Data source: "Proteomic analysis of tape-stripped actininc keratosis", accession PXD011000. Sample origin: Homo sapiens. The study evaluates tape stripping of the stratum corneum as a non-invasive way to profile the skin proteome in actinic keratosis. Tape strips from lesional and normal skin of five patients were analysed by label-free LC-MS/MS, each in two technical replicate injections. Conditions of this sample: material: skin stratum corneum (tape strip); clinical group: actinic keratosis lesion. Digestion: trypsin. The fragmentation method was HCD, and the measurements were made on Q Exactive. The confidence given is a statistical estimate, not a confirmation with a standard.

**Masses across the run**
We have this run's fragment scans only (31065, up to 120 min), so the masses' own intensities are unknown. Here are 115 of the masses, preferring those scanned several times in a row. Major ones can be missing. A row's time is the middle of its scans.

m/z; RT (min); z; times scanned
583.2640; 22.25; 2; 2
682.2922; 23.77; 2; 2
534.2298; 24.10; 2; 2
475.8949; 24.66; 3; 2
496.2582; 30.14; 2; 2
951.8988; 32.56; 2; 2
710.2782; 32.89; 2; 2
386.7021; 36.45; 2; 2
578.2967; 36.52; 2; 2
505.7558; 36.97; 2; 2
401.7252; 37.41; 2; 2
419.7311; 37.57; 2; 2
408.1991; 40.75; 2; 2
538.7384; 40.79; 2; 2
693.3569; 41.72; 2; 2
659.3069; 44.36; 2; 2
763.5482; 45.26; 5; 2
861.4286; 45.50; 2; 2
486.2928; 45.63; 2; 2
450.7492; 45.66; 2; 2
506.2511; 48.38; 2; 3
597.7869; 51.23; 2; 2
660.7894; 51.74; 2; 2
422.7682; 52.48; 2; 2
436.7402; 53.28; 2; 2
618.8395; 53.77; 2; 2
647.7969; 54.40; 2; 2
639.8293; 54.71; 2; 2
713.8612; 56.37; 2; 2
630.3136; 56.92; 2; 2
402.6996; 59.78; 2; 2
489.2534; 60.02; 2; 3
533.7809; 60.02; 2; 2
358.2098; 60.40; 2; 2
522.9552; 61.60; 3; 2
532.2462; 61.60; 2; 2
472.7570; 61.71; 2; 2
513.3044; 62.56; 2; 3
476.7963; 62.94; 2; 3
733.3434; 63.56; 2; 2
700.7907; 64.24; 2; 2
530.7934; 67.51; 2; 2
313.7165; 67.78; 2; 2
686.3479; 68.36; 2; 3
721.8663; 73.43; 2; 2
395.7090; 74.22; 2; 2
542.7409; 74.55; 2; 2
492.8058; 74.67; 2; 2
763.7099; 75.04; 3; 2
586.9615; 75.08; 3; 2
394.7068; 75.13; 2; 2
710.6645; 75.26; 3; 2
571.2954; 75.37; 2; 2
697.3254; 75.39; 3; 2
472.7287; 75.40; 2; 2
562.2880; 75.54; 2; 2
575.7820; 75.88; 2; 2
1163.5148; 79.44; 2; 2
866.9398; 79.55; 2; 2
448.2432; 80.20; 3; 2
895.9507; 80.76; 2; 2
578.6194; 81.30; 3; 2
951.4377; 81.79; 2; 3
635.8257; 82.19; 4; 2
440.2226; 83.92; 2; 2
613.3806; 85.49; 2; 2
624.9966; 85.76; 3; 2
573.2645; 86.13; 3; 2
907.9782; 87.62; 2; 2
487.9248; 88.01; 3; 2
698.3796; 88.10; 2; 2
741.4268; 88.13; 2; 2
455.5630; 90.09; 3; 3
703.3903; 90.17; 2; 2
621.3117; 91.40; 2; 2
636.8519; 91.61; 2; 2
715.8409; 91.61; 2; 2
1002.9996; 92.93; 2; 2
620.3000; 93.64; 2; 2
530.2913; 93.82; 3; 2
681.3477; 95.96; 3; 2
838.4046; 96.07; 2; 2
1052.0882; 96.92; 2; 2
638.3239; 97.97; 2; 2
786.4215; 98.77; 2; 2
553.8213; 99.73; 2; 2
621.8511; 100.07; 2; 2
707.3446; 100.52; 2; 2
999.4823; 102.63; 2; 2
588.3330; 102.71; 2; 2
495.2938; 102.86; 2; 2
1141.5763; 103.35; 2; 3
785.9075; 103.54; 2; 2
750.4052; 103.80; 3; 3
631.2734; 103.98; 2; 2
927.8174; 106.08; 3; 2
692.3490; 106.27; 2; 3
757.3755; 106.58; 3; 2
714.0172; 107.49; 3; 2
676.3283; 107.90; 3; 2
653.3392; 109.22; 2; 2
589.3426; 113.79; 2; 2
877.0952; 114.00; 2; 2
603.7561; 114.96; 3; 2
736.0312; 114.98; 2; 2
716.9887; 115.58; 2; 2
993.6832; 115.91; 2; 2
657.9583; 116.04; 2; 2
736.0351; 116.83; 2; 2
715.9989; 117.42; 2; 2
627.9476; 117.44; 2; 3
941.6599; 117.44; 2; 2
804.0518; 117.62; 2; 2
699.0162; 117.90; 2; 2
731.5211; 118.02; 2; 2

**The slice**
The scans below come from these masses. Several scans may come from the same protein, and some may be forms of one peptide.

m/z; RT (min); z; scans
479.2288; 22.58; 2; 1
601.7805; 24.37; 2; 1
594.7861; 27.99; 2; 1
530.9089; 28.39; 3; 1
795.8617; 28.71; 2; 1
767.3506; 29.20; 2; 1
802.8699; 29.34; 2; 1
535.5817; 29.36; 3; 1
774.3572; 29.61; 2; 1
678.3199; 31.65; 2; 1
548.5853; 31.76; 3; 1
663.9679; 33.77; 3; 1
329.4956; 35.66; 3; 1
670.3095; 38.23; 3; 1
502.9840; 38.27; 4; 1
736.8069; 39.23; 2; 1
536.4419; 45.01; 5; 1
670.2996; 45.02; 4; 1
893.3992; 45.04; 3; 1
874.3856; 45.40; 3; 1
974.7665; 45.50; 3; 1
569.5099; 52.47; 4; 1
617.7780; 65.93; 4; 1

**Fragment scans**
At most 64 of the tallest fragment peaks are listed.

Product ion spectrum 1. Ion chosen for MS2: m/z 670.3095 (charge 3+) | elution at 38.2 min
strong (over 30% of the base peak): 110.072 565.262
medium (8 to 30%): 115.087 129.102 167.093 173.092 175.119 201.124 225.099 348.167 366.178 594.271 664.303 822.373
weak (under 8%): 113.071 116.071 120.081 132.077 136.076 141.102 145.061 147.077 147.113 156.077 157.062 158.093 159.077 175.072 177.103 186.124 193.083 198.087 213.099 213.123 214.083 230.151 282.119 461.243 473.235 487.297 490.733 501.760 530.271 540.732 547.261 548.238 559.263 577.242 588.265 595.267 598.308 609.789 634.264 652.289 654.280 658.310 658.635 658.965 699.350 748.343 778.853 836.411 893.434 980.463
Possible sequences:
#1 EVHSGGSHTHSGHTHSQAR (prob. 99%)
Protein: Filaggrin-2 (FLG2, Q5D862)
Peak identities: imm H = 110.07, internal-SG = 145.06, y1-17 = 158.09, y1 = 175.12, a2 = 201.12, internal-HS = 225.10, internal-HSG = 282.12, b3-18 = 348.17, b3 = 366.18, y4 = 461.24, y9^2+ = 490.73, y10^2+ = 559.26, y17^3+ = 594.27, y5 = 598.31, y11^2+ = 609.79, b7 = 654.28, p-18^3+ = 664.30, y6 = 699.35, y15^2+ = 778.85, y16^2+ = 822.37, y7 = 836.41, y8 = 893.43, y9 = 980.46

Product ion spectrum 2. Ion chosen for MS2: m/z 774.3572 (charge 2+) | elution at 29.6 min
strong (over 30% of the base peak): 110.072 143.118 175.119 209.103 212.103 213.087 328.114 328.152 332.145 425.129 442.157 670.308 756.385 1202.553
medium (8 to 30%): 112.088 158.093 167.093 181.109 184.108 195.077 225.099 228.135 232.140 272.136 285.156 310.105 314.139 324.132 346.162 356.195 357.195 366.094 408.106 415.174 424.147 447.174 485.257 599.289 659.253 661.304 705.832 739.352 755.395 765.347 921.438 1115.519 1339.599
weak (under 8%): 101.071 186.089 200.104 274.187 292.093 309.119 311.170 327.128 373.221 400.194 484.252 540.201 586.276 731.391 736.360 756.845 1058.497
Possible sequences:
#1 HAHSGHGQSTQTGSR (prob. 99%)
Protein: Filaggrin-2 (FLG2, Q5D862)
Peak identities: imm Q = 101.07, imm H = 110.07, imm R-17 = 112.09, y1-17 = 158.09, y1 = 175.12, a2 = 181.11, b2 = 209.10, b3-18 = 328.15, b3 = 346.16, y13-18^2+ = 661.30, y13^2+ = 670.31, y14^2+ = 705.83, y7 = 736.36, p-18^2+ = 765.35, y9 = 921.44, y10 = 1058.50, y11 = 1115.52, y12 = 1202.55, y13 = 1339.60

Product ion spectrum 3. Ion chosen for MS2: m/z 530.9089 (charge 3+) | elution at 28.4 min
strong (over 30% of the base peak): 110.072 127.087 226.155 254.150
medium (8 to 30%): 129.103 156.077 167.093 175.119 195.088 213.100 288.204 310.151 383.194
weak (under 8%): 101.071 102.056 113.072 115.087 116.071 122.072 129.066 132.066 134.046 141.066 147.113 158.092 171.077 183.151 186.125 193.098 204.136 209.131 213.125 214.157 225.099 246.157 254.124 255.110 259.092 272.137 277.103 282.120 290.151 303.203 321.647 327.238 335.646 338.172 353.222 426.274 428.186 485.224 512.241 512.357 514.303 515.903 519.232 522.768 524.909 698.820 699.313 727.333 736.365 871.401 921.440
Possible sequences:
#1 HGHSGH[Carbamidomethyl]GQSTQTGSR (prob. 20%)
#2 HGH[Carbamidomethyl]SGHGQSTQTGSR (prob. 15%)
Too few site-determining ions to place the modification firmly.
Protein: Filaggrin-2 (FLG2, Q5D862), if the peptide is right
Peak identities for the leading candidate: imm Q = 101.07, imm H = 110.07, y1-17 = 158.09, a2 = 167.09, y1 = 175.12, b2 = 195.09, internal-GHS = 282.12, b6^2+ = 335.65, b8^2+ = 428.19, y14^3+ = 485.22, p-18^3+ = 524.91, y13^2+ = 698.82, y14^2+ = 727.33, y7 = 736.37, y9 = 921.44

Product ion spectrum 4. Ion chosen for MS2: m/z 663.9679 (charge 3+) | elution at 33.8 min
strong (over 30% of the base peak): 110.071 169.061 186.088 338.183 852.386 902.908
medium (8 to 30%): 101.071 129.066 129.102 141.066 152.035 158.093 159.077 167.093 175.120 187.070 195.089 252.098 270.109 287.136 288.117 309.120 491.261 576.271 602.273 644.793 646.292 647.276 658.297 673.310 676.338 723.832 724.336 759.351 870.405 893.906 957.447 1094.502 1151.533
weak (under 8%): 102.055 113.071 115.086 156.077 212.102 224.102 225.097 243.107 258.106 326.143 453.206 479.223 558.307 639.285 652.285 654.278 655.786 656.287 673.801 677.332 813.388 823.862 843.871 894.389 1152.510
Possible sequences:
#1 GQTGEATGHGHSGHGQSTQR (prob. 99%)
Protein: Filaggrin-2 (FLG2, Q5D862)
Peak identities: imm Q = 101.07, imm E = 102.06, imm H = 110.07, internal-TG-18 = 141.07, a2 = 158.09, internal-TG = 159.08, internal-GH-28 = 167.09, b2-17 = 169.06, y1 = 175.12, b2 = 186.09, internal-GE = 187.07, internal-GH = 195.09, internal-HS = 225.10, b3-17 = 270.11, b3 = 287.14, internal-TGE = 288.12, b4-18 = 326.14, y9^2+ = 479.22, y4 = 491.26, y11^2+ = 576.27, y18^3+ = 602.27, y12^2+ = 644.79, p-17^3+ = 658.30, y13^2+ = 673.31, y6 = 676.34, y14^2+ = 723.83, y14^2+ 13C = 724.34, y15^2+ = 759.35, y7 = 813.39, y16^2+ = 823.86, y17-17^2+ = 843.87, y17^2+ = 852.39, y8 = 870.41, y18-18^2+ = 893.91, y18-17^2+ = 894.39, y18^2+ = 902.91, y9 = 957.45, y10 = 1094.50, y11 = 1151.53

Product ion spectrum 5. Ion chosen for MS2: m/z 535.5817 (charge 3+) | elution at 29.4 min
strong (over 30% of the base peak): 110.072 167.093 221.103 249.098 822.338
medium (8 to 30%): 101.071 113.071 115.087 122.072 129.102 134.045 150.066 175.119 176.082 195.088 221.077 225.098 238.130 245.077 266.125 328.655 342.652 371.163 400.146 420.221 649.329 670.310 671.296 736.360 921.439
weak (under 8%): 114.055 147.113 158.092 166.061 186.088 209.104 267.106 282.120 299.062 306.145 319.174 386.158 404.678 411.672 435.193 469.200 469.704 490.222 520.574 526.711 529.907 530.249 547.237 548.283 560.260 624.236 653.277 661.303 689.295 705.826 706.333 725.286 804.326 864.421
Possible sequences:
#1 [Carbamidomethyl]-HAHSGHGQSTQTGSR (prob. 50%)
#2 H[Carbamidomethyl]AHSGHGQSTQTGSR (prob. 40%)
Too few site-determining ions to place the modification firmly.
Protein: Filaggrin-2 (FLG2, Q5D862)
Peak identities for the leading candidate: imm Q = 101.07, imm H = 110.07, y1-17 = 158.09, a1 = 167.09, y1 = 175.12, internal-GQ = 186.09, b1 = 195.09, internal-AH = 209.10, internal-HS = 225.10, a2 = 238.13, b2 = 266.13, internal-HSG = 282.12, y3 = 319.17, b6^2+ = 342.65, b7^2+ = 371.16, y4 = 420.22, b8^2+ = 435.19, b9-18^2+ = 469.70, b4 = 490.22, p-17^3+ = 529.91, b5 = 547.24, y5 = 548.28, y6 = 649.33, y13-18^2+ = 661.30, y13^2+ = 670.31, y14^2+ = 705.83, y14^2+ 13C = 706.33, y7 = 736.36, y8 = 864.42, y9 = 921.44

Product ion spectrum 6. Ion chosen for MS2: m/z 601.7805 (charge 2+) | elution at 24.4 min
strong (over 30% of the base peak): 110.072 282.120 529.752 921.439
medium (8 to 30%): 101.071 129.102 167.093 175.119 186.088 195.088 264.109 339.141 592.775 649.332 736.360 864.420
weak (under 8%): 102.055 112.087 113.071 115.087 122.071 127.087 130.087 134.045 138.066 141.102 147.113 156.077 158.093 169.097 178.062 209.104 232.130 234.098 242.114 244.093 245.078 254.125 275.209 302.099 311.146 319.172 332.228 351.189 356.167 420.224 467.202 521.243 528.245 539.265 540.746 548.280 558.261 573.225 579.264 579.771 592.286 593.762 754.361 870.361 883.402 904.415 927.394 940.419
Against scan 2, this peptide measures about 345.15 Da lighter. The peaks in common include scan 2's y1, y7 and y9.
Possible sequences:
#1 SGHGQSTQTGSR (prob. 99%)
Protein: Filaggrin-2 (FLG2, Q5D862)
Peak identities: imm Q = 101.07, imm H = 110.07, imm R-17 = 112.09, y1-17 = 158.09, internal-GH-28 = 167.09, y1 = 175.12, internal-GQ = 186.09, internal-GH = 195.09, a3 = 254.13, b3-18 = 264.11, b3 = 282.12, a4 = 311.15, y3 = 319.17, b4 = 339.14, y4 = 420.22, b5 = 467.20, y10-17^2+ = 521.24, y10^2+ = 529.75, y5 = 548.28, y11^2+ = 558.26, p-18^2+ = 592.78, y6 = 649.33, y7 = 736.36, y8 = 864.42, y9-17 = 904.42, y9 = 921.44

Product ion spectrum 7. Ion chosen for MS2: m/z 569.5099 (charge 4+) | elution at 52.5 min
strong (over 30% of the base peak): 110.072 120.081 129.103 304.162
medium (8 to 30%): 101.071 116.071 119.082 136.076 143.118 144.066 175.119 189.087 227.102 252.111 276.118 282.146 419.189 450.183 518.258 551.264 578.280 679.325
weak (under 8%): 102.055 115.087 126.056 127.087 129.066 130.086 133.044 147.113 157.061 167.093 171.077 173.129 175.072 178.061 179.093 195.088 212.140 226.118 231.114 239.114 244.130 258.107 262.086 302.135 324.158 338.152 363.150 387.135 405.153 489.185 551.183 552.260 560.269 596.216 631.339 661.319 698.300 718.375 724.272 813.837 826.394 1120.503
Possible sequences:
#1 GHTH[Carbamidomethyl]GQAGSQHGESESIVDER (prob. 15%)
#2 [Carbamidomethyl]-GHTHGQAGSQHGESESIVDER (prob. 10%)
#3 GH[Carbamidomethyl]THGQAGSQHGESESIVDER (prob. 5%)
Too few site-determining ions to place the modification firmly.
Protein: Filaggrin-2 (FLG2, Q5D862), if the peptide is right
Peak identities for the leading candidate: imm Q = 101.07, imm E = 102.06, imm H = 110.07, a2 = 167.09, y1 = 175.12, b2 = 195.09, y2 = 304.16, b6^2+ = 338.15, y3 = 419.19, y4 = 518.26, y5 = 631.34, y6 = 718.38, b16-18^2+ = 813.84

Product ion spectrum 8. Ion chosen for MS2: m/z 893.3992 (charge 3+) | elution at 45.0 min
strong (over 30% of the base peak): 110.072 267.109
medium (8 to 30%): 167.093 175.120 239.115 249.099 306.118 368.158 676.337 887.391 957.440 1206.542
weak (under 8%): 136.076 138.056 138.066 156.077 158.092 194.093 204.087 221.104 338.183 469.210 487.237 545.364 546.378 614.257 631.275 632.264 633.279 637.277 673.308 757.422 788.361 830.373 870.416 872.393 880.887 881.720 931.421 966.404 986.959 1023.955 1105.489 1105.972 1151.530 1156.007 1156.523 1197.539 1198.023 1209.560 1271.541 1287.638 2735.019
Possible sequences:
#1 HETTYGQTGEATGH[Carbamidomethyl]GHSGHGQSTQR (prob. 45%)
#2 HETTYGQTGEATGHGH[Carbamidomethyl]SGHGQSTQR (prob. 15%)
#3 HETTYGQTGE[Carbamidomethyl]ATGHGHSGHGQSTQR (prob. 10%)
Too few site-determining ions to place the modification firmly.
Protein: Filaggrin-2 (FLG2, Q5D862), if the peptide is right
Peak identities for the leading candidate: imm H = 110.07, imm Y = 136.08, y1-17 = 158.09, y1 = 175.12, a2 = 239.12, b2-18 = 249.10, b2 = 267.11, b3 = 368.16, b4 = 469.21, b5-18 = 614.26, b5 = 632.26, y12^2+ = 673.31, y6 = 676.34, y8 = 870.42, y17-17^2+ = 872.39, y17^2+ = 880.89, p-18^3+ = 887.39, y18^2+ = 931.42, y9 = 957.44, y20^2+ = 1023.96, y21^2+ = 1105.49, y11 = 1151.53, y22^2+ = 1156.01, y23-18^2+ = 1197.54, y23-17^2+ = 1198.02, y23^2+ = 1206.54

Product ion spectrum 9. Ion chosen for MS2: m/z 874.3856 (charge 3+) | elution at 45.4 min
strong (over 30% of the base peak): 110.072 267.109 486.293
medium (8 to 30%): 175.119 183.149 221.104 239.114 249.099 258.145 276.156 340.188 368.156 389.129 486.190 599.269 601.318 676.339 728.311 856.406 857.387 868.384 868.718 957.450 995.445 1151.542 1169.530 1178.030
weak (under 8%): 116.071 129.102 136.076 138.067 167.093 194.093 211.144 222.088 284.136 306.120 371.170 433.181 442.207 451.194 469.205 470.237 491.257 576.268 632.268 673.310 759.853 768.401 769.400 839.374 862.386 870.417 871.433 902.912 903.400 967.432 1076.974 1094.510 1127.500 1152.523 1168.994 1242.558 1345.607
Compared with scan 4, the neutral mass is about 631.25 Da heavier. Recurring here: that scan's y6, y8, y9, y10, y11, y11^2+, y13^2+ and y18^2+.
Possible sequences:
#1 HETTYGQTGEATGHGHSGHGQSTQR (prob. 99%)
Protein: Filaggrin-2 (FLG2, Q5D862)
Peak identities: imm H = 110.07, imm Y = 136.08, y1 = 175.12, a2 = 239.11, b2-18 = 249.10, b2 = 267.11, b3 = 368.16, b4-18 = 451.19, b4 = 469.21, y4 = 491.26, y11^2+ = 576.27, b5 = 632.27, y13^2+ = 673.31, y6 = 676.34, p-18^3+ = 868.38, p-17^3+ = 868.72, y8 = 870.42, y18^2+ = 902.91, y9 = 957.45, y20^2+ = 995.45, y21^2+ = 1076.97, y10 = 1094.51, y22^2+ = 1127.50, y11 = 1151.54, y23^2+ = 1178.03, y24^2+ = 1242.56, y13 = 1345.61

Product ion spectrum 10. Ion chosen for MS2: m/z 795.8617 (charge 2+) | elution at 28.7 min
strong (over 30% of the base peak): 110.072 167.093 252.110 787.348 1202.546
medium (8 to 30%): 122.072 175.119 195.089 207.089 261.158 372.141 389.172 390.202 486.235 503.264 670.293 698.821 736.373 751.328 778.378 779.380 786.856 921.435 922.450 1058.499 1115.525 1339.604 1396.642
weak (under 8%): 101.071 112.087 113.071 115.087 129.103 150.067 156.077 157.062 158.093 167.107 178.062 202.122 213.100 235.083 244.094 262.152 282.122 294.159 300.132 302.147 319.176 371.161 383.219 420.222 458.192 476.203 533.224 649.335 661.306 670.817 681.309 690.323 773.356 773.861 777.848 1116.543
Compared with scan 6, this peptide measures about 388.16 Da heavier. Recurring here: that scan's y1, y3, y4, y6 and y9. Moved by the same mass: that scan's b3 to 670.29 (b6 here).
Possible sequences:
#1 [Carbamidomethyl]-HGHSGHGQSTQTGSR (prob. 75%)
#2 H[Carbamidomethyl]GHSGHGQSTQTGSR (prob. 15%)
Too few site-determining ions to place the modification firmly.
Protein: Filaggrin-2 (FLG2, Q5D862)
Peak identities for the leading candidate: imm Q = 101.07, imm H = 110.07, imm R-17 = 112.09, y1-17 = 158.09, a1 = 167.09, y1 = 175.12, b1 = 195.09, b2 = 252.11, y2 = 262.15, internal-GHS = 282.12, y3-17 = 302.15, y3 = 319.18, b3-18 = 371.16, b3 = 389.17, y4 = 420.22, b4-18 = 458.19, b4 = 476.20, b5 = 533.22, y6 = 649.34, y13-18^2+ = 661.31, b6 = 670.29, y14^2+ = 698.82, p-18^2+ = 786.86, p-17^2+ = 787.35, y9 = 921.44, y10 = 1058.50, y11 = 1115.53, y12 = 1202.55, y13 = 1339.60, y14 = 1396.64

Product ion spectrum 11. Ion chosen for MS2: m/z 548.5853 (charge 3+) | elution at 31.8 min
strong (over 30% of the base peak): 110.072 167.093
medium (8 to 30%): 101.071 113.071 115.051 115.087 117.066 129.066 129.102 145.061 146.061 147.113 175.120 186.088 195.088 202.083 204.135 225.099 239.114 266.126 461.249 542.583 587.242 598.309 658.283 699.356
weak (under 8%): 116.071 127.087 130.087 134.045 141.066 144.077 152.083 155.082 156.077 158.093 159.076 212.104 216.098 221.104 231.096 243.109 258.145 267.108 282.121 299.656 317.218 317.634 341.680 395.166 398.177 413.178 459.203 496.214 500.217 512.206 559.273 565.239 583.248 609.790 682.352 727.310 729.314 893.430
Relative to scan 1, the neutral mass is about 365.17 Da lighter. Shared peaks include that scan's y1, y4, y5, y6, y8, y10^2+ and y11^2+.
Possible sequences:
#1 SGGSHTHSGHTHSQAR (prob. 99%)
Protein: Filaggrin-2 (FLG2, Q5D862)
Peak identities: imm Q = 101.07, imm H = 110.07, a2 = 117.07, b2 = 145.06, y1-17 = 158.09, y1 = 175.12, b3 = 202.08, internal-GSH = 282.12, y5^2+ = 299.66, y4 = 461.25, p-18^3+ = 542.58, y10^2+ = 559.27, b12-18^2+ = 583.25, y5 = 598.31, y11^2+ = 609.79, y6 = 699.36, y8 = 893.43

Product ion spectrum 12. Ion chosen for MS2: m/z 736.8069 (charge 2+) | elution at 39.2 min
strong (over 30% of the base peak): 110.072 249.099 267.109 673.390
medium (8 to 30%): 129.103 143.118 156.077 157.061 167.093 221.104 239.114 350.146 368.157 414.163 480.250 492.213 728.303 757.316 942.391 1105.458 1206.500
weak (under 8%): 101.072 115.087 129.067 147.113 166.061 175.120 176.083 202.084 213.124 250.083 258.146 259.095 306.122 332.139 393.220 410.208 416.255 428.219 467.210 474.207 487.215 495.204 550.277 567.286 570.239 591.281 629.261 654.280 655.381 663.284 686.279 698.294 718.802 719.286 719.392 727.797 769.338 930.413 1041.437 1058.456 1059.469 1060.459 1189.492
Possible sequences:
#1 EHTYGQAGSQHEE (prob. 99%)
Protein: Filaggrin-2 (FLG2, Q5D862)
Peak identities: imm Q = 101.07, imm H = 110.07, internal-AG = 129.07, a2 = 239.11, b2-18 = 249.10, y2-18 = 259.10, b2 = 267.11, b3-18 = 350.15, b3 = 368.16, y3 = 414.16, b5-18 = 570.24, y5 = 629.26, b12-18^2+ = 654.28, b12^2+ = 663.28, y6 = 686.28, b6-18 = 698.29, p-18^2+ = 727.80, p-17^2+ = 728.30, y7 = 757.32, b7-18 = 769.34, y9 = 942.39, b10-18 = 1041.44, b10 = 1059.47, y10 = 1105.46, y11-17 = 1189.49, y11 = 1206.50

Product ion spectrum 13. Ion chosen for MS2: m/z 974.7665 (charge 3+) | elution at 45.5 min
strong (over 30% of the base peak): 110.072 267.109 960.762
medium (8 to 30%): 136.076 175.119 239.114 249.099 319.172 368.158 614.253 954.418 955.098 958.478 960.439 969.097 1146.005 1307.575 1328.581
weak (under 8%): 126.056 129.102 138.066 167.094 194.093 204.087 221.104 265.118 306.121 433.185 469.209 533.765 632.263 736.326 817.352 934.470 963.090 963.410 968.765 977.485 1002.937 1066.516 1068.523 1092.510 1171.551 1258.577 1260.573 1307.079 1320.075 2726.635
Possible sequences:
#1 HETTYGQTGEATGHGHSGHGQSTQ[Deamidated]RGSR (prob. 45%)
#2 HETTYGQTGEATGHGHSGHGQ[Deamidated]STQRGSR (prob. 40%)
Too few site-determining ions to place the modification firmly.
Protein: Filaggrin-2 (FLG2, Q5D862)
Peak identities for the leading candidate: imm H = 110.07, imm Y = 136.08, y1 = 175.12, a2 = 239.11, b2-18 = 249.10, internal-TY = 265.12, b2 = 267.11, y3 = 319.17, b3 = 368.16, b4 = 469.21, b5-18 = 614.25, b5 = 632.26, b7 = 817.35, y9-17 = 960.44, p-18^3+ = 968.77, p-17^3+ = 969.10, y9 = 977.49, y20^2+ = 1002.94, y23^2+ = 1146.01, y11 = 1171.55, y12 = 1258.58, y26-17^2+ = 1320.08, y26^2+ = 1328.58

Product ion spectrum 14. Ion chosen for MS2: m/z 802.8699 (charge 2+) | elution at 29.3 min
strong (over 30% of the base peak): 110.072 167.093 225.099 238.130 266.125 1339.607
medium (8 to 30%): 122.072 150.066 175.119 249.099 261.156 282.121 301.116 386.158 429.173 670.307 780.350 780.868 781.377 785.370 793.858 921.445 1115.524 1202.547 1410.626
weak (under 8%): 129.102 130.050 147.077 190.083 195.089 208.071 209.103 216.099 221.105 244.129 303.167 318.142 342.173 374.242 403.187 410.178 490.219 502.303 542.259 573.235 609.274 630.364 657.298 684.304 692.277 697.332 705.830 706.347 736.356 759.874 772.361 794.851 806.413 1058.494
Against scan 2, the neutral mass is about 57.03 Da heavier. The peaks in common include scan 2's y7, y9, y10, y11, y12, y13, y13^2+ and y14^2+. Moved by the same mass: that scan's b2 to 266.13, b3 to 403.19.
Possible sequences:
#1 [Carbamidomethyl]-HAHSGHGQSTQTGSR (prob. 60%)
#2 H[Carbamidomethyl]AHSGHGQSTQTGSR (prob. 30%)
Too few site-determining ions to place the modification firmly.
Protein: Filaggrin-2 (FLG2, Q5D862)
Peak identities for the leading candidate: imm H = 110.07, a1 = 167.09, y1 = 175.12, b1 = 195.09, internal-AH = 209.10, internal-QS = 216.10, internal-HS = 225.10, a2 = 238.13, b2 = 266.13, internal-HSG = 282.12, b3 = 403.19, internal-HGQS = 410.18, b4 = 490.22, y13^2+ = 670.31, b6 = 684.30, y14^2+ = 705.83, y7 = 736.36, p-18^2+ = 793.86, y9 = 921.45, y10 = 1058.49, y11 = 1115.52, y12 = 1202.55, y13 = 1339.61, y14 = 1410.63

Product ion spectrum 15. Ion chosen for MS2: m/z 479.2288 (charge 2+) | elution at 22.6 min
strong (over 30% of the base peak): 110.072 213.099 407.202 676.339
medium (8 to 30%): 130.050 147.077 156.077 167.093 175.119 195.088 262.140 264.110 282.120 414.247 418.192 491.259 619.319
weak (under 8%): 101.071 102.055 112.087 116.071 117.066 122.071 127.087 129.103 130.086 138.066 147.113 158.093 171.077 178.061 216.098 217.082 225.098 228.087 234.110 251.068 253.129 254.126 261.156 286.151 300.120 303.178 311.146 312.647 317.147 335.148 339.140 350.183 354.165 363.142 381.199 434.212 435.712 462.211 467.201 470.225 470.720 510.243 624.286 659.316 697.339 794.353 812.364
Relative to scan 4, the neutral mass is about 1032.44 Da lighter. The peaks in common include scan 4's y1, y4 and y6.
Possible sequences:
#1 SGHGQSTQR (prob. 99%)
Protein: Filaggrin-2 (FLG2, Q5D862)
Peak identities: imm Q = 101.07, imm H = 110.07, imm R-17 = 112.09, a2 = 117.07, y1-17 = 158.09, internal-GH-28 = 167.09, y1 = 175.12, internal-GH = 195.09, internal-QS = 216.10, b5-18^2+ = 225.10, a3 = 254.13, b3-18 = 264.11, b3 = 282.12, y2-17 = 286.15, y2 = 303.18, a4 = 311.15, internal-QST = 317.15, b4 = 339.14, y7^2+ = 407.20, y8^2+ = 435.71, b5 = 467.20, p-18^2+ = 470.23, p-17^2+ = 470.72, y4 = 491.26, y5 = 619.32, y6-17 = 659.32, y6 = 676.34

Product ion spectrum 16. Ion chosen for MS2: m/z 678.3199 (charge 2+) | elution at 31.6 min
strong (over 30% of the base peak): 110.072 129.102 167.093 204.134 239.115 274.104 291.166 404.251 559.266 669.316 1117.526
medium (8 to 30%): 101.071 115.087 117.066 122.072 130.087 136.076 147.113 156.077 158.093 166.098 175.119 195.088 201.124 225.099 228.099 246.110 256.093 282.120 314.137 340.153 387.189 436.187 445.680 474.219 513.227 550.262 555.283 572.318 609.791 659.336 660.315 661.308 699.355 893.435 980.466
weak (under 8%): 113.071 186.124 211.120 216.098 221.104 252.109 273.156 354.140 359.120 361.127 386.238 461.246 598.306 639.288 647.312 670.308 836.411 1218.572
Against scan 11, the neutral mass is about 288.11 Da lighter. Shared peaks include that scan's y1, y4, y5, y6, y8, y10^2+ and y11^2+.
Possible sequences:
#1 HTHSGHTHSQAR (prob. 99%)
Protein: Filaggrin-2 (FLG2, Q5D862)
Peak identities: imm Q = 101.07, imm H = 110.07, y1-17 = 158.09, y1 = 175.12, a2 = 211.12, b2-18 = 221.10, b2 = 239.12, internal-HSG = 282.12, y4 = 461.25, y10-18^2+ = 550.26, y10^2+ = 559.27, y5 = 598.31, y11^2+ = 609.79, p-18^2+ = 669.32, y6 = 699.36, y7 = 836.41, y8 = 893.44, y9 = 980.47, y10 = 1117.53, y11 = 1218.57

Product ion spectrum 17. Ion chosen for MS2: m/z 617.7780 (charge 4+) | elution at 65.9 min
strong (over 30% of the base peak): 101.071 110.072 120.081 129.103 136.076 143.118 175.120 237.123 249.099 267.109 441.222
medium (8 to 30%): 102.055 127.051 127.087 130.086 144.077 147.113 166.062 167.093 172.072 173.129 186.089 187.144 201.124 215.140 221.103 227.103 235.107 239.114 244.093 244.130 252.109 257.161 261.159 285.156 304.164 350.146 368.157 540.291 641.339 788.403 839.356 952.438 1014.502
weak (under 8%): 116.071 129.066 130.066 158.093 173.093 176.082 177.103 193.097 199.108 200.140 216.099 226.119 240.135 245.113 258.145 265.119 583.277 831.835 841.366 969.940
Possible sequences:
#1 EHTYGQAGSQHEEPEFTVHER (prob. 99%)
Protein: Filaggrin-2 (FLG2, Q5D862)
Peak identities: imm Q = 101.07, a1 = 102.06, imm H = 110.07, imm F = 120.08, internal-AG = 129.07, imm Y = 136.08, y1-17 = 158.09, internal-TV-28 = 173.13, y1 = 175.12, internal-GQ = 186.09, internal-EP-28 = 199.11, internal-TV = 201.12, internal-SQ = 216.10, internal-EP = 227.10, internal-TY-28 = 237.12, a2 = 239.11, b2-18 = 249.10, internal-TY = 265.12, b2 = 267.11, y2 = 304.16, b3-18 = 350.15, b3 = 368.16, y3 = 441.22, y4 = 540.29, y5 = 641.34, y6 = 788.40, y8 = 1014.50

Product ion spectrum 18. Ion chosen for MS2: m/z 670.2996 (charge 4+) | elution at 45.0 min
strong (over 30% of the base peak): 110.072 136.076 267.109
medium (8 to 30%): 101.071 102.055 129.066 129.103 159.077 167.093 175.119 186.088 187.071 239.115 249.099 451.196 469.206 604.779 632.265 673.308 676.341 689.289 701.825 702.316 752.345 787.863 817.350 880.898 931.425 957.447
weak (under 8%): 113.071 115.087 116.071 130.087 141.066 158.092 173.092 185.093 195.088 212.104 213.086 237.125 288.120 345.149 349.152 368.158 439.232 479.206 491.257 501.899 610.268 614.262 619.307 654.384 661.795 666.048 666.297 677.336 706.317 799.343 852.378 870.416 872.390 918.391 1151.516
Relative to scan 9, this peptide measures about 57.03 Da heavier. The peaks in common include that scan's b3, b4, b5, y1, y4, y6, y8 and y9. Shifted by that mass, divided by the ion's charge: scan 9's y11^2+ to 604.78, y13^2+ to 701.83, y18^2+ to 931.43.
Possible sequences:
#1 HETTYGQTGEATGHGH[Carbamidomethyl]SGHGQSTQR (prob. 70%)
#2 HETTYGQTGEATGH[Carbamidomethyl]GHSGHGQSTQR (prob. 15%)
Too few site-determining ions to place the modification firmly.
Protein: Filaggrin-2 (FLG2, Q5D862)
Peak identities for the leading candidate: imm Q = 101.07, imm E = 102.06, imm H = 110.07, imm Y = 136.08, internal-TG-18 = 141.07, y1-17 = 158.09, internal-TG = 159.08, internal-GH-28 = 167.09, internal-AT = 173.09, y1 = 175.12, internal-GQ = 186.09, internal-GE = 187.07, internal-GH = 195.09, y4-18^2+ = 237.13, a2 = 239.12, b2-18 = 249.10, b2 = 267.11, internal-TGE = 288.12, b6^2+ = 345.15, internal-YGQ = 349.15, b3 = 368.16, b4-18 = 451.20, b4 = 469.21, b9-18^2+ = 479.21, y4 = 491.26, y14^3+ = 501.90, y11^2+ = 604.78, b5-18 = 614.26, y5 = 619.31, b5 = 632.27, p-17^4+ = 666.05, p-17^4+ 13C = 666.30, y12^2+ = 673.31, y6 = 676.34, b6 = 689.29, y13^2+ = 701.83, y14^2+ = 752.35, y15^2+ = 787.86, b7-18 = 799.34, b7 = 817.35, y16^2+ = 852.38, y8 = 870.42, y17-17^2+ = 872.39, y17^2+ = 880.90, b8 = 918.39, y18^2+ = 931.43, y9 = 957.45, y10 = 1151.52

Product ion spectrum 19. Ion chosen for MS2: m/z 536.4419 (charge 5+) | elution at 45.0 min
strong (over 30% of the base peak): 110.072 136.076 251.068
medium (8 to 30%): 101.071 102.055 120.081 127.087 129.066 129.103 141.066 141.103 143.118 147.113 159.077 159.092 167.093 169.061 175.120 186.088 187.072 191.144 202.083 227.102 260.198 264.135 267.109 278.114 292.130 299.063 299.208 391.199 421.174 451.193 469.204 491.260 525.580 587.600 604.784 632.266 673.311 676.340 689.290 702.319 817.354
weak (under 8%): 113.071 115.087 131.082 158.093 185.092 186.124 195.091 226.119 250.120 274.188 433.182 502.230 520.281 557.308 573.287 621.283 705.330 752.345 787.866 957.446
Against scan 9, the neutral mass is about 57.04 Da heavier. Shared peaks include scan 9's b2, b4, b5, y1, y4, y6 and y9. Moved by the same mass, divided by the ion's charge: that scan's y11^2+ to 604.78.
Possible sequences:
#1 HETTYGQTGEATGHGH[Carbamidomethyl]SGHGQSTQR (prob. 60%)
#2 HETTYGQTGEATGH[Carbamidomethyl]GHSGHGQSTQR (prob. 5%)
#3 HETTYGQTGEATGHGHSGH[Carbamidomethyl]GQSTQR (prob. 5%)
Too few site-determining ions to place the modification firmly.
Protein: Filaggrin-2 (FLG2, Q5D862), if the peptide is right
Peak identities for the leading candidate: imm Q = 101.07, imm E = 102.06, imm H = 110.07, internal-TG-28 = 131.08, imm Y = 136.08, internal-TG-18 = 141.07, y1-17 = 158.09, internal-TG = 159.08, internal-GE-18 = 169.06, y1 = 175.12, internal-GQ = 186.09, internal-GE = 187.07, b2 = 267.11, b4-18 = 451.19, b4 = 469.20, y4 = 491.26, y15^3+ = 525.58, y17^3+ = 587.60, y11^2+ = 604.78, y18^3+ = 621.28, b5 = 632.27, y12^2+ = 673.31, y6 = 676.34, b6 = 689.29, y14^2+ = 752.35, y15^2+ = 787.87, b7 = 817.35, y9 = 957.45

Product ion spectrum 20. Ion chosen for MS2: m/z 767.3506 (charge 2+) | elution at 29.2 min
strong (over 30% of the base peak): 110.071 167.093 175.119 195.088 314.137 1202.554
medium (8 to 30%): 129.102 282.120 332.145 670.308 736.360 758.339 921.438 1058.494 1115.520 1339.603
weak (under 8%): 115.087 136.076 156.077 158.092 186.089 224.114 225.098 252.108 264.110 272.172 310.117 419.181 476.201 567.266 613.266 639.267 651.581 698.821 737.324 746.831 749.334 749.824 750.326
Compared with scan 6, the neutral mass is about 331.14 Da heavier. Shared peaks include that scan's y1, y7 and y9. Shifted by that mass: scan 6's b3 to 613.27 (b6 here).
Possible sequences:
#1 HGHSGHGQSTQTGSR (prob. 99%)
Protein: Filaggrin-2 (FLG2, Q5D862)
Peak identities: imm H = 110.07, y1-17 = 158.09, a2 = 167.09, y1 = 175.12, internal-GQ = 186.09, b2 = 195.09, internal-HS = 225.10, internal-GHG = 252.11, internal-GHS-18 = 264.11, internal-GHS = 282.12, b3-18 = 314.14, b3 = 332.15, b4 = 419.18, b5 = 476.20, b6 = 613.27, y13^2+ = 670.31, y14^2+ = 698.82, y7 = 736.36, p-18^2+ = 758.34, y9 = 921.44, y10 = 1058.49, y11 = 1115.52, y12 = 1202.55, y13 = 1339.60

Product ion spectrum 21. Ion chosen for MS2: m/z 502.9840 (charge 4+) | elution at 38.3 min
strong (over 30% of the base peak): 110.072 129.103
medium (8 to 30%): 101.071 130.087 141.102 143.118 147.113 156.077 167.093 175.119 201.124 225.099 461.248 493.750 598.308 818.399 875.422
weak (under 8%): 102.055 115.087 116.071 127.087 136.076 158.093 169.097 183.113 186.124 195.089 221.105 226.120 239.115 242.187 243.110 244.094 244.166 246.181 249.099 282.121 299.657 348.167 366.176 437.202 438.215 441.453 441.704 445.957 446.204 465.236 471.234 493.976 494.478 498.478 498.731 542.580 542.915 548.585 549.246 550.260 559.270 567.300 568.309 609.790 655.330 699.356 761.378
The same neutral mass as scan 1, at another charge and at about the same time. Shared peaks include that scan's b3, y1, y4, y5, y6, y10^2+ and y11^2+.
Possible sequences:
#1 EVHSGGSHTHSGHTHSQAR (prob. 90%)
Protein: Filaggrin-2 (FLG2, Q5D862)
Peak identities: imm Q = 101.07, a1 = 102.06, imm H = 110.07, y1-17 = 158.09, internal-GH-28 = 167.09, y1 = 175.12, internal-GH = 195.09, a2 = 201.12, internal-HT-18 = 221.11, internal-HS = 225.10, internal-HT = 239.12, internal-HSG = 282.12, y5^2+ = 299.66, b3-18 = 348.17, b3 = 366.18, y8-18^2+ = 438.22, y17^4+ = 445.96, y17^4+ 13C = 446.20, y4 = 461.25, p-18^4+ = 498.48, p-17^4+ = 498.73, y16^3+ = 548.59, b6-18 = 549.25, y10-18^2+ = 550.26, y10^2+ = 559.27, y5 = 598.31, y11^2+ = 609.79, y6 = 699.36, y7-18 = 818.40, y8-18 = 875.42

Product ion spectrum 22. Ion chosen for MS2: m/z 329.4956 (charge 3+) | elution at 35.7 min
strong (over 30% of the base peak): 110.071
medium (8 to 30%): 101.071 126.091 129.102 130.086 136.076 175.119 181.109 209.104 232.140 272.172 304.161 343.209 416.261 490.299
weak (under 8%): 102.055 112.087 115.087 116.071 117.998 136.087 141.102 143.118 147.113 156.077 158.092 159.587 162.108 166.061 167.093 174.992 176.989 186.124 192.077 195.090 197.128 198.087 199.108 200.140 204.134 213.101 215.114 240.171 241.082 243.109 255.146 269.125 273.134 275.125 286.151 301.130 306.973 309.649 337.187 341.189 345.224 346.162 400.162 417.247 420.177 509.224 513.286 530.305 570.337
Possible sequences:
#1 HAHYHHGK (prob. 99%)
Protein: Filaggrin-2 (FLG2, Q5D862)
Peak identities: imm H = 110.07, y1-18 = 129.10, y1-17 = 130.09, imm Y = 136.08, y1 = 147.11, a2 = 181.11, y2-18 = 186.12, y2 = 204.13, b2 = 209.10, y3 = 341.19, b3 = 346.16, b4 = 509.22

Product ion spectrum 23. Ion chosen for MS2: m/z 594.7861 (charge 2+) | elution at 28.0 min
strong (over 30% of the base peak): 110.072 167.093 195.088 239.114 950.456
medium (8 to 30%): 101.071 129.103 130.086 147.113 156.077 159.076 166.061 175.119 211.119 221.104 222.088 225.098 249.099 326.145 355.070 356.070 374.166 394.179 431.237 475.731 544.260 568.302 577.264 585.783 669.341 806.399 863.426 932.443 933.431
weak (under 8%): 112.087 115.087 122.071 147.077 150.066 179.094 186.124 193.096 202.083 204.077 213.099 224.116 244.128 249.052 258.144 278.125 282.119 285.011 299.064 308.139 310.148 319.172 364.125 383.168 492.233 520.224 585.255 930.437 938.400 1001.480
Possible sequences:
#1 THSGHTHGQAR (prob. 99%)
Protein: Filaggrin-2 (FLG2, Q5D862)
Peak identities: imm Q = 101.07, imm H = 110.07, imm R-17 = 112.09, internal-GH-28 = 167.09, y1 = 175.12, internal-GH = 195.09, a2 = 211.12, b2-18 = 221.10, internal-HS = 225.10, b2 = 239.11, internal-HSG = 282.12, b3-18 = 308.14, b3 = 326.15, b4 = 383.17, y4 = 431.24, y9^2+ = 475.73, a5 = 492.23, b5 = 520.22, y10^2+ = 544.26, y5 = 568.30, p-18^2+ = 585.78, y6 = 669.34, y7 = 806.40, y8 = 863.43, y9-18 = 932.44, y9-17 = 933.43, y9 = 950.46

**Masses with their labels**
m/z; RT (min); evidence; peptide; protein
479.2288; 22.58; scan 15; SGHGQSTQR; FLG2
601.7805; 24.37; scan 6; SGHGQSTQTGSR; FLG2
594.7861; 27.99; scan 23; THSGHTHGQAR; FLG2
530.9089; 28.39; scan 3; HGHSGH[Carbamidomethyl]GQSTQTGSR (only a guess); FLG2, if the peptide is right
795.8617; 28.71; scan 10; [Carbamidomethyl]-HGHSGHGQSTQTGSR (site uncertain); FLG2
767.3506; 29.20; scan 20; HGHSGHGQSTQTGSR; FLG2
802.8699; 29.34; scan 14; [Carbamidomethyl]-HAHSGHGQSTQTGSR (site uncertain); FLG2
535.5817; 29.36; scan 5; [Carbamidomethyl]-HAHSGHGQSTQTGSR (site uncertain); FLG2
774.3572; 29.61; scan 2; HAHSGHGQSTQTGSR; FLG2
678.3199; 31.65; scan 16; HTHSGHTHSQAR; FLG2
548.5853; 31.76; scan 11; SGGSHTHSGHTHSQAR; FLG2
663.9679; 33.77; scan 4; GQTGEATGHGHSGHGQSTQR; FLG2
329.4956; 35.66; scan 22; HAHYHHGK; FLG2
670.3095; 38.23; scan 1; EVHSGGSHTHSGHTHSQAR; FLG2
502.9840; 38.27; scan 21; EVHSGGSHTHSGHTHSQAR; FLG2
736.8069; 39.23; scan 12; EHTYGQAGSQHEE; FLG2
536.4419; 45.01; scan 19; HETTYGQTGEATGHGH[Carbamidomethyl]SGHGQSTQR (uncertain); FLG2, if the peptide is right
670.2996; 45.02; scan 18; HETTYGQTGEATGHGH[Carbamidomethyl]SGHGQSTQR (site uncertain); FLG2
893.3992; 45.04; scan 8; HETTYGQTGEATGH[Carbamidomethyl]GHSGHGQSTQR (only a guess); FLG2, if the peptide is right
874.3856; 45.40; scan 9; HETTYGQTGEATGHGHSGHGQSTQR; FLG2
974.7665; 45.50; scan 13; HETTYGQTGEATGHGHSGHGQSTQ[Deamidated]RGSR (site uncertain); FLG2
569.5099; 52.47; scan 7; GHTH[Carbamidomethyl]GQAGSQHGESESIVDER (only a guess); FLG2, if the peptide is right
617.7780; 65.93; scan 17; EHTYGQAGSQHEEPEFTVHER; FLG2

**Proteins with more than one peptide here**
- Scans 1, 2, 4, 5, 6, 9, 10, 11, 12, 13, 14, 15, 16, 17, 18, 20, 21, 22 and 23: 14 peptides of Filaggrin-2 (FLG2, Q5D862). These scans cover residues 1324-1338, 1388-1415, 1478-1485, 1596-1616, 1743-1753, 1780-1794 and 1887-1905 of its 2391 residues. Scans 3, 7, 8 and 19 may belong here too.